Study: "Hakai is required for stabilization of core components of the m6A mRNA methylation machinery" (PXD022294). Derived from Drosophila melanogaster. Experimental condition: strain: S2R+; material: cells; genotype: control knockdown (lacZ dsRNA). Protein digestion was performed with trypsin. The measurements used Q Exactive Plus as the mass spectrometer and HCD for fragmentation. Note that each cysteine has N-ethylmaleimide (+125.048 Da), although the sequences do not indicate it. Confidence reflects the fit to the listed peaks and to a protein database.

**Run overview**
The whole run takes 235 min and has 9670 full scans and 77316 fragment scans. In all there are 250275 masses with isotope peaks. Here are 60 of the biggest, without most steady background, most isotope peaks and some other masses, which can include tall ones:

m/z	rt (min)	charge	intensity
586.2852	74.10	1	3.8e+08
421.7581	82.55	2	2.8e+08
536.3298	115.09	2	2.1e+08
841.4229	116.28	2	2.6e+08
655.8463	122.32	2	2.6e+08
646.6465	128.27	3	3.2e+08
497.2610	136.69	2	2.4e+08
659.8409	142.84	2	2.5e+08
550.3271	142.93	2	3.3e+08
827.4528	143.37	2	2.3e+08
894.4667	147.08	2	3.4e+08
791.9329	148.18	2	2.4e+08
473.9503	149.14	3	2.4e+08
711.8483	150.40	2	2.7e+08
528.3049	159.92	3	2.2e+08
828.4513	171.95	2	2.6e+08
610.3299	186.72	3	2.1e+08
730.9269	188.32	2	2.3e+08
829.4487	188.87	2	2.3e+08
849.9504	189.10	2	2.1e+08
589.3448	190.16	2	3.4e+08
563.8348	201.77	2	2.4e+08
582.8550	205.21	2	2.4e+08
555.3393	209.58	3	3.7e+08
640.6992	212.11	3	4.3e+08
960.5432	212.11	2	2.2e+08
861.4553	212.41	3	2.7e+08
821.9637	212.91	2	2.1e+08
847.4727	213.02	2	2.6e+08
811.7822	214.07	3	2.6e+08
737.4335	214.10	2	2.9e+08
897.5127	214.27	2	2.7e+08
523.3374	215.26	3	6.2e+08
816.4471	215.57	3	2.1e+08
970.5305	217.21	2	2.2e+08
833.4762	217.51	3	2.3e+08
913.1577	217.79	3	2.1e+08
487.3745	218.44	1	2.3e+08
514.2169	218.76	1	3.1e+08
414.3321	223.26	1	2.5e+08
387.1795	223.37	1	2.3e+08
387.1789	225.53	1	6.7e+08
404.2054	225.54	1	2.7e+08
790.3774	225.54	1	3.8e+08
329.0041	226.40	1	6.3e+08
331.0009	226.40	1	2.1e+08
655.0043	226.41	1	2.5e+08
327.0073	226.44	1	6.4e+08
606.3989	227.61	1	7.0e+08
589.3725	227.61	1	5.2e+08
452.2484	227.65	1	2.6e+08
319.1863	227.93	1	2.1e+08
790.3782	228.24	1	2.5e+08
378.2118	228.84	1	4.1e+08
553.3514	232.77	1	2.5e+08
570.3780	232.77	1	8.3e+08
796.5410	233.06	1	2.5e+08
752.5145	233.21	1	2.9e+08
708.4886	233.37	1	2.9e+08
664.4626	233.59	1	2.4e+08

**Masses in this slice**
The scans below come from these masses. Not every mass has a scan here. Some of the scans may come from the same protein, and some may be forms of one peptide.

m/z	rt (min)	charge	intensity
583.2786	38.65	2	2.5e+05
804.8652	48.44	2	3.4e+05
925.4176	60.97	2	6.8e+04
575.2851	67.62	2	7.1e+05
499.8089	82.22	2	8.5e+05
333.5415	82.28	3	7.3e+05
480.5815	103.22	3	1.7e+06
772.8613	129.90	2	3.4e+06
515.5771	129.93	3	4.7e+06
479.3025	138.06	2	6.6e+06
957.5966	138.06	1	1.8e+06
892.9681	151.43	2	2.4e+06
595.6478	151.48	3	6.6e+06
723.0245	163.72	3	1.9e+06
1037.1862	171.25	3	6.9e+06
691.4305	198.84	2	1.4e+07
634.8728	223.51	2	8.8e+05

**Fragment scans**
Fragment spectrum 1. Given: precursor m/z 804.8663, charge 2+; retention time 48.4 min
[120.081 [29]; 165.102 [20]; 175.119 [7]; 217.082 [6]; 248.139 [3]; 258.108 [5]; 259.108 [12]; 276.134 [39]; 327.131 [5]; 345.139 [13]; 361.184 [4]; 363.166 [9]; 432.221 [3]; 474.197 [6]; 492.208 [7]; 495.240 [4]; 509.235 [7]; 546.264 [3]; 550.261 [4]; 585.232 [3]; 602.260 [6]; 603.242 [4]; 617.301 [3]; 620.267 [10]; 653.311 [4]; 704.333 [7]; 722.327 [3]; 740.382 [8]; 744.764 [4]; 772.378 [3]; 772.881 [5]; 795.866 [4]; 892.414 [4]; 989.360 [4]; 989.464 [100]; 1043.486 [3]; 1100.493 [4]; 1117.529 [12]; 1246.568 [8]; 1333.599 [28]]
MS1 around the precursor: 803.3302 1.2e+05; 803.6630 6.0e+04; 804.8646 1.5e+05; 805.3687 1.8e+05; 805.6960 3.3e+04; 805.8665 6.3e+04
What each peak is: 175.119 y1; 361.184 y3; 432.221 y4; 546.264 y5; 617.301 y6; 704.333 y7; 892.414 y9; 989.464 y10; 495.240 y10^2+; 1117.529 y11; 1246.568 y12; 1333.599 y13; 276.134 b2; 363.166 b3; 492.208 b4; 620.267 b5; 1100.493 y11-NH3; 550.261 y11-H2O^2+; 722.327 y14-H2O^2+; 259.108 b2-NH3; 474.197 b4-H2O; 602.260 b5-H2O; 603.242 b5-NH3; 248.139 a2; 795.866 precursor-H2O^2+; 217.082 internal SE; 258.108 internal EQ; 327.131 internal QSE-H2O; 345.139 internal QSE; 120.081 imm(F)
Suggested sequence: FQSEQPSTSANAADR
Probability: 99%
From: Dual E2 ubiquitin-conjugating enzyme/E3 ubiquitin-protein ligase BIRC6 (Bruce, A0A0B4KG50)

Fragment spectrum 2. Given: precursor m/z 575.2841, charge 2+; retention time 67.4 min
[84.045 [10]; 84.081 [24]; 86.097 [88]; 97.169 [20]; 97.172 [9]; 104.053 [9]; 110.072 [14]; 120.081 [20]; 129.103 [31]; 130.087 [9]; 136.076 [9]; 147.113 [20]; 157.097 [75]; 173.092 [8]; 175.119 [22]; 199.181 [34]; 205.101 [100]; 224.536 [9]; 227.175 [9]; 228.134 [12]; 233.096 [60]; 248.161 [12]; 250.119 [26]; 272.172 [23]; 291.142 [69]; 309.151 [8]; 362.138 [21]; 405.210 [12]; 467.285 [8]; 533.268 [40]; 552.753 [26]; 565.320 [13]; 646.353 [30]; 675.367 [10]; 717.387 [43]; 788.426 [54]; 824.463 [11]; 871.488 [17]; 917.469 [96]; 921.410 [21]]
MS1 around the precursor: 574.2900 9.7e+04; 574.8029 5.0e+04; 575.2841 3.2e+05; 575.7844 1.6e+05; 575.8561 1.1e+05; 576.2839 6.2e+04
What each peak is: 175.119 y1; 405.210 y3; 533.268 y4; 646.353 y5; 717.387 y6; 788.426 y7; 917.469 y8; 233.096 b2; 362.138 b3; 205.101 a2; 84.045 imm(E-H2O); 86.097 imm(L/I); 104.053 imm(M)
Suggested sequence: TMEAAIQETR
Probability: 99%
From: Dual E2 ubiquitin-conjugating enzyme/E3 ubiquitin-protein ligase BIRC6 (Bruce, A0A0B4KG50)

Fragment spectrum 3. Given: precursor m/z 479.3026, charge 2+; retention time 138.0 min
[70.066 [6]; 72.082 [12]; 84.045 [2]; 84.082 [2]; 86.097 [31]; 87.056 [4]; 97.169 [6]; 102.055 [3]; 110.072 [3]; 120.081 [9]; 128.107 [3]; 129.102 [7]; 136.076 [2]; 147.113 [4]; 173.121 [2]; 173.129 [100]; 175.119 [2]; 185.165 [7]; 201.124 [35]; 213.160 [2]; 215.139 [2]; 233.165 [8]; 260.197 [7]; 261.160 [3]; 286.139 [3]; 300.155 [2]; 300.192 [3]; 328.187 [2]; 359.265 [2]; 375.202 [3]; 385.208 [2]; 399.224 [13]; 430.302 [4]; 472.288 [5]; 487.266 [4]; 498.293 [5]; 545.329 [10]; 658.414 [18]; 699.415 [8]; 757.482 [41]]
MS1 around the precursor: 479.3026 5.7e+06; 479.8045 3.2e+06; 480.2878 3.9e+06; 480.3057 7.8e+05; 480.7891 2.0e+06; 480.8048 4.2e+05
What each peak is: 147.113 y1; 260.197 y2; 359.265 y3; 430.302 y4; 545.329 y5; 658.414 y6; 757.482 y7; 201.124 b2; 300.192 b3; 129.102 y1-H2O; 173.129 a2; 185.165 internal IV-CO; 213.160 internal IV; 286.139 internal DAV; 300.155 internal IDA; 328.187 internal VID; 399.224 internal VIDA; 72.082 imm(V); 84.082 imm(K-NH3); 86.097 imm(L/I)
Suggested sequence: SIVIDAVLK
Probability: 99%
From: Dual E2 ubiquitin-conjugating enzyme/E3 ubiquitin-protein ligase BIRC6 (Bruce, A0A0B4KG50)

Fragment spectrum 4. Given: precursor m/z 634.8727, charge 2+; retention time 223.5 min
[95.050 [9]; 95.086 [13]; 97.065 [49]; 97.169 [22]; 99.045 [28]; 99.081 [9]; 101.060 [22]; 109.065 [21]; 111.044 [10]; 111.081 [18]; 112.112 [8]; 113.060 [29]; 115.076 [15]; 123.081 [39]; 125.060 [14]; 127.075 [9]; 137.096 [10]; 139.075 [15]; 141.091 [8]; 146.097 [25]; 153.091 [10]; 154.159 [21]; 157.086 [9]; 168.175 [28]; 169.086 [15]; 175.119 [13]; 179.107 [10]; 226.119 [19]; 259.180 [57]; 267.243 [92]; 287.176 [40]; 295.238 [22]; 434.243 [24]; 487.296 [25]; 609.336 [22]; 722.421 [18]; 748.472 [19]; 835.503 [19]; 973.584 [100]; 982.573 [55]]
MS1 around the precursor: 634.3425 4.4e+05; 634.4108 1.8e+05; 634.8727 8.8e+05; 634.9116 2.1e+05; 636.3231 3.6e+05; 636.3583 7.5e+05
What each peak is: 175.119 y1; 609.336 y5; 722.421 y6; 835.503 y7; 982.573 y8; 287.176 b2; 434.243 b3; 112.112 a1; 259.180 a2
Suggested sequence: (+26)-IFFLLTYLGR
Probability: 75%
From: Dual E2 ubiquitin-conjugating enzyme/E3 ubiquitin-protein ligase BIRC6 (Bruce, A0A0B4KG50), if the peptide is right

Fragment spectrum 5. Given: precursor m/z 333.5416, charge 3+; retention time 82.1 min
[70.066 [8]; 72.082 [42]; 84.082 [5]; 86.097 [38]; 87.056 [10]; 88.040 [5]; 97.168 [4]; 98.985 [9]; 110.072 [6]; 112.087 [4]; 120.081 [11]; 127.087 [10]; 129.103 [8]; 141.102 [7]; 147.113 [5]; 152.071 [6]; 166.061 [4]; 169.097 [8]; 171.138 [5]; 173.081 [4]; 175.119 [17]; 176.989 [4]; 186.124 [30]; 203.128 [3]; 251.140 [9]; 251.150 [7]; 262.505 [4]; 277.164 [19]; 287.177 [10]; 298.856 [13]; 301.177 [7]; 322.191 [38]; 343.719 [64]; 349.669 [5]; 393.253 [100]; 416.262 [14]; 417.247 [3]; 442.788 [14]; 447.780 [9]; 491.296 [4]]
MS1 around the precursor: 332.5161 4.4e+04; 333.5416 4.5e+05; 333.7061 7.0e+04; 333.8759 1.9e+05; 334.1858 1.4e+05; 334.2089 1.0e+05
What each peak is: 175.119 y1; 417.247 y3; 287.177 y4^2+; 343.719 y5^2+; 393.253 y6^2+; 262.505 y6^3+; 442.788 y7^2+; 87.056 a1; 186.124 a2; 72.082 imm(V); 86.097 imm(L/I); 112.087 imm(R-NH3)
Suggested sequence: NVVLRLER
Probability: 98%
From: Dual E2 ubiquitin-conjugating enzyme/E3 ubiquitin-protein ligase BIRC6 (Bruce, A0A0B4KG50)

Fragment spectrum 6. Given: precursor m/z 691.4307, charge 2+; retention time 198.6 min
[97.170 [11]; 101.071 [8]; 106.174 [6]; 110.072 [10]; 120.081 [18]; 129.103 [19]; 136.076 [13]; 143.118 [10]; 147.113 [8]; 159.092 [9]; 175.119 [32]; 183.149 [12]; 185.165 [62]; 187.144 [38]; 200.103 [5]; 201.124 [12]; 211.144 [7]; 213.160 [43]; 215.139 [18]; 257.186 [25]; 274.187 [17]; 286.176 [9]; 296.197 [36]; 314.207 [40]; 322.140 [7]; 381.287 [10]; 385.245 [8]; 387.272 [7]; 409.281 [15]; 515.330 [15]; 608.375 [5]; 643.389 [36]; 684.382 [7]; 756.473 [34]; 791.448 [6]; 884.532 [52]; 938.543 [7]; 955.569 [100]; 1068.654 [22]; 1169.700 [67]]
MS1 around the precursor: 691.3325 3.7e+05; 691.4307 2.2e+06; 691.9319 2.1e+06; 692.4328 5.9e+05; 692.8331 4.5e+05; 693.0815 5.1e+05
What each peak is: 175.119 y1; 274.187 y2; 387.272 y3; 515.330 y4; 643.389 y5; 756.473 y6; 884.532 y7; 955.569 y8; 1068.654 y9; 1169.700 y10; 213.160 b2; 314.207 b3; 938.543 y8-NH3; 296.197 b3-H2O; 409.281 b4-H2O; 608.375 b6-H2O; 185.165 a2; 187.144 internal TI-CO; 200.103 internal AQ; 201.124 internal VT; 215.139 internal TI; 286.176 internal TIA; 385.245 internal VTIA; 101.071 imm(Q)
Suggested sequence: IVTIAQLQQLVR
Probability: 99%
From: Dual E2 ubiquitin-conjugating enzyme/E3 ubiquitin-protein ligase BIRC6 (Bruce, A0A0B4KG50)

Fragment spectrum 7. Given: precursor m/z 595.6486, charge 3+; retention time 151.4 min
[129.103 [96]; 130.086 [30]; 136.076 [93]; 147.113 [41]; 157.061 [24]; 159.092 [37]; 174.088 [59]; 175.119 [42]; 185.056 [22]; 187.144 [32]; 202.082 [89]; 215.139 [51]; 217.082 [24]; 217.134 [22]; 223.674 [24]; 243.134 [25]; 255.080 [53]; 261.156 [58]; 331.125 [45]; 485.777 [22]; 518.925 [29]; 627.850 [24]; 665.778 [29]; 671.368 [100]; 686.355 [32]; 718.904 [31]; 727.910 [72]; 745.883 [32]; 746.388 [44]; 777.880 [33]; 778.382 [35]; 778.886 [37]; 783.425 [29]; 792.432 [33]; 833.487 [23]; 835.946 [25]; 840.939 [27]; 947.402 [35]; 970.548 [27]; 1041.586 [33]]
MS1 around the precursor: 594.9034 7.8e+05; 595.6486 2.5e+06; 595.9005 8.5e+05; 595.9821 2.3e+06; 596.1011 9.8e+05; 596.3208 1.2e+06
What each peak is: 147.113 y1; 261.156 y2; 833.487 y7; 970.548 y8; 485.777 y8^2+; 1041.586 y9; 627.850 y11^2+; 671.368 y12^2+; 727.910 y13^2+; 792.432 y14^2+; 835.946 y15^2+; 202.082 b2; 331.125 b3; 129.103 y1-H2O; 130.086 y1-NH3; 718.904 y13-H2O^2+; 783.425 y14-H2O^2+; 185.056 b2-NH3; 174.088 a2; 215.139 internal EL-CO; 217.082 internal SE; 243.134 internal EL
Suggested sequence: NSELSNVAHLQAFINK
Probability: 99%
From: Dual E2 ubiquitin-conjugating enzyme/E3 ubiquitin-protein ligase BIRC6 (Bruce, A0A0B4KG50)

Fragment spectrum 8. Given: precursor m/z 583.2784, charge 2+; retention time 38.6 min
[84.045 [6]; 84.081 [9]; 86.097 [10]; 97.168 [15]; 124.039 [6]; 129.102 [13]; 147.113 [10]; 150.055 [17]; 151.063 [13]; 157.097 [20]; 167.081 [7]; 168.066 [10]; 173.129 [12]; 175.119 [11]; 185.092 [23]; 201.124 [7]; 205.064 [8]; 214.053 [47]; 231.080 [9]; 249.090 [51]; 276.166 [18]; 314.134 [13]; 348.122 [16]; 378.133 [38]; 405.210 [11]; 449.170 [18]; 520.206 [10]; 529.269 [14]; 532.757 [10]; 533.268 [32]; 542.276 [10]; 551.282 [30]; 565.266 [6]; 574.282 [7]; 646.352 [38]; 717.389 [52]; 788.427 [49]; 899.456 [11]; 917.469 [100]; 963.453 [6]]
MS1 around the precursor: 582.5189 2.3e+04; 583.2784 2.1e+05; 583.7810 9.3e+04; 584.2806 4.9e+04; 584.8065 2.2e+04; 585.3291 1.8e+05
Against scan 2, the neutral mass is about 15.99 Da heavier. The peaks in common include scan 2's y1, y3, y4, y5, y6, y7 and y8. Shifted by that mass: scan 2's b2 to 249.090, b3 to 378.133.
What each peak is: 175.119 y1; 276.166 y2; 405.210 y3; 533.268 y4; 646.352 y5; 717.389 y6; 788.427 y7; 917.469 y8; 532.757 y9^2+; 249.090 b2; 378.133 b3; 449.170 b4; 520.206 b5; 899.456 y8-H2O; 185.092 b2-CH4SO; 231.080 b2-H2O; 314.134 b3-CH4SO; 551.282 precursor-CH4SO^2+; 348.122 internal M(ox)EA; 84.045 imm(E-H2O); 86.097 imm(L/I)
Suggested sequence: TM(ox)EAAIQETR
Probability: 99%
From: Dual E2 ubiquitin-conjugating enzyme/E3 ubiquitin-protein ligase BIRC6 (Bruce, A0A0B4KG50)

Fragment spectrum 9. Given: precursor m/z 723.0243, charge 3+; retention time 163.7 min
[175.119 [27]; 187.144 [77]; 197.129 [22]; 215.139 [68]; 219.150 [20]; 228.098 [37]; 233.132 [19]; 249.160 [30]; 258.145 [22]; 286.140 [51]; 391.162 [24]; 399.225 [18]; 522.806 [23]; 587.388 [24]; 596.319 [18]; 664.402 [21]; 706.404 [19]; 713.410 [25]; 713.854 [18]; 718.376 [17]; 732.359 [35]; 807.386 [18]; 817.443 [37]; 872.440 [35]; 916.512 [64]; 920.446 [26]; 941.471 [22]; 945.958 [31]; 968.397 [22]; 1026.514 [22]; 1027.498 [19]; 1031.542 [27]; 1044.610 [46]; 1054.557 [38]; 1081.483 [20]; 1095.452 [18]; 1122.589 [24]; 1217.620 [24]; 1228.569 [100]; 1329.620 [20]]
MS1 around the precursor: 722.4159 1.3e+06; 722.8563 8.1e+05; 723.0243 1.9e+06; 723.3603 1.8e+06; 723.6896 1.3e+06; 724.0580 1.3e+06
What each peak is: 1122.589 y10; 872.440 y15^2+; 945.958 y16^2+; 1027.498 y17^2+; 807.386 y14-NH3^2+; 249.160 a2
Suggested sequence: IYM(ox)IQNEHPGIFMELSTK
Probability: 60%
From: Dual E2 ubiquitin-conjugating enzyme/E3 ubiquitin-protein ligase BIRC6 (Bruce, A0A0B4KG50), if the peptide is right

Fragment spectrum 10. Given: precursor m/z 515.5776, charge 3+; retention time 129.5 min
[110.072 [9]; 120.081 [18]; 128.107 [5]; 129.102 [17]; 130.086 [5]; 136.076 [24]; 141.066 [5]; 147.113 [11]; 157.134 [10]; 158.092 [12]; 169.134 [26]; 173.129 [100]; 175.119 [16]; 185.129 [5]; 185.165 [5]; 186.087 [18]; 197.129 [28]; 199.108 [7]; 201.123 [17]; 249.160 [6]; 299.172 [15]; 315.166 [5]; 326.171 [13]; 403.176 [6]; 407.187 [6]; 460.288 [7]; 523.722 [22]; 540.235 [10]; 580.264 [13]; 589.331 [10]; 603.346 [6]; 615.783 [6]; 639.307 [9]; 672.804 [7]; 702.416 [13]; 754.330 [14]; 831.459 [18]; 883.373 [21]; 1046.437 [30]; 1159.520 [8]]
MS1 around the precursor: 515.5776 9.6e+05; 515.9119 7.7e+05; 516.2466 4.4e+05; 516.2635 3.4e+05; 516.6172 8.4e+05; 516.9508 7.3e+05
What each peak is: 175.119 y1; 403.176 y2; 540.235 y3; 639.307 y4; 754.330 y5; 883.373 y6; 1046.437 y7; 523.722 y7^2+; 1159.520 y8; 580.264 y8^2+; 615.783 y9^2+; 672.804 y10^2+; 201.123 b2; 315.166 b3; 158.092 y1-NH3; 173.129 a2; 157.134 internal AL-CO; 185.129 internal AL; 186.087 internal NA; 299.172 internal LNA; 110.072 imm(H); 136.076 imm(Y)
Suggested sequence: SLNALYEDVHCR
Probability: 99%
From: Dual E2 ubiquitin-conjugating enzyme/E3 ubiquitin-protein ligase BIRC6 (Bruce, A0A0B4KG50)

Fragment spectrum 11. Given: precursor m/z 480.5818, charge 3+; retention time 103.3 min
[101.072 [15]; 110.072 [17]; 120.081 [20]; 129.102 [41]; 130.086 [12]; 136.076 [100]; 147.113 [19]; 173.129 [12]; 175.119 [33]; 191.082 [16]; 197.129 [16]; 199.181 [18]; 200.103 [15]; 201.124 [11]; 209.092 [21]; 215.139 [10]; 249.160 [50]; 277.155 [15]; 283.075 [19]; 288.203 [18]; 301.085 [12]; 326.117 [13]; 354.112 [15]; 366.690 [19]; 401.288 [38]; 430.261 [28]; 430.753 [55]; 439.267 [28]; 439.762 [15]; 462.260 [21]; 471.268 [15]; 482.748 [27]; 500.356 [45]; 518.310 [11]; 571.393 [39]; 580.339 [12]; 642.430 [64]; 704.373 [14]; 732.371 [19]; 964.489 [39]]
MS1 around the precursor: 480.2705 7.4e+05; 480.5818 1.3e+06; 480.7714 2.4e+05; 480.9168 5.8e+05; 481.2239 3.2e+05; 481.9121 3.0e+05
What each peak is: 147.113 y1; 518.310 y4; 704.373 y6; 964.489 y8; 482.748 y8^2+; 277.155 b2; 129.102 y1-H2O; 130.086 y1-NH3; 249.160 a2; 101.072 imm(Q); 136.076 imm(Y)
Suggested sequence: YLAQPYADWGKK
Probability: 90%
From: Dual E2 ubiquitin-conjugating enzyme/E3 ubiquitin-protein ligase BIRC6 (Bruce, A0A0B4KG50)

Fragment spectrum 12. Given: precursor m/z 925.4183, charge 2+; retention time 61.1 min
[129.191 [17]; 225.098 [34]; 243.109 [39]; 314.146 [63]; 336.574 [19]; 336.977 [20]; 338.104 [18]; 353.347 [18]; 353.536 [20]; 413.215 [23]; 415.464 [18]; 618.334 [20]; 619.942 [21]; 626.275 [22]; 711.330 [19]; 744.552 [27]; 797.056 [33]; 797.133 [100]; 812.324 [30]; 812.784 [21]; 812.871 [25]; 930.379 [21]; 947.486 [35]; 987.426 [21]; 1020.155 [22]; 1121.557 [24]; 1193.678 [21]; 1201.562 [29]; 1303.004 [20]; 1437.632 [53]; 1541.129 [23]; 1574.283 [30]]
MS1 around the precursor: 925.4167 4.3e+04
What each peak is: 1437.632 y13; 243.109 b2; 314.146 b3; 413.215 b4; 225.098 b2-H2O
Suggested sequence: NQAVPGTDGERDSNFDK
Probability: 60%
From: Dual E2 ubiquitin-conjugating enzyme/E3 ubiquitin-protein ligase BIRC6 (Bruce, A0A0B4KG50), if the peptide is right

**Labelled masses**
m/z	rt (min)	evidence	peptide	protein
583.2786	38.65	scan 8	TM(ox)EAAIQETR	Bruce
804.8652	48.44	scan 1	FQSEQPSTSANAADR	Bruce
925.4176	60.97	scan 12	NQAVPGTDGERDSNFDK (uncertain)	Bruce, if the peptide is right
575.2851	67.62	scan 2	TMEAAIQETR	Bruce
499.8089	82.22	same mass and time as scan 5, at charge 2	NVVLRLER	Bruce
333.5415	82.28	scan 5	NVVLRLER	Bruce
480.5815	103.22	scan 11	YLAQPYADWGKK	Bruce
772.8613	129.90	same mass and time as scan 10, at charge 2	SLNALYEDVHCR	Bruce
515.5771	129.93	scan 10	SLNALYEDVHCR	Bruce
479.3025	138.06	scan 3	SIVIDAVLK	Bruce
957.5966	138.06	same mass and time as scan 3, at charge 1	SIVIDAVLK	Bruce
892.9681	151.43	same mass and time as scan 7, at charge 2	NSELSNVAHLQAFINK	Bruce
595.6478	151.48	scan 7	NSELSNVAHLQAFINK	Bruce
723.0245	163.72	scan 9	IYM(ox)IQNEHPGIFMELSTK (uncertain)	Bruce, if the peptide is right
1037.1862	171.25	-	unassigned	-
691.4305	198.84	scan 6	IVTIAQLQQLVR	Bruce
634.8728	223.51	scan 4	(+26)-IFFLLTYLGR (uncertain)	Bruce, if the peptide is right

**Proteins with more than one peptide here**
- Scans 1, 2, 3, 5, 6, 7, 8, 10 and 11: 8 peptides of Dual E2 ubiquitin-conjugating enzyme/E3 ubiquitin-protein ligase BIRC6 (Bruce, A0A0B4KG50). These scans cover residues 1973-1984, 2001-2016, 2050-2057, 2201-2209, 2224-2238, 2311-2322, 2459-2470 and 2514-2523 of its 4976 residues. Scans 4, 9 and 12 may belong here too.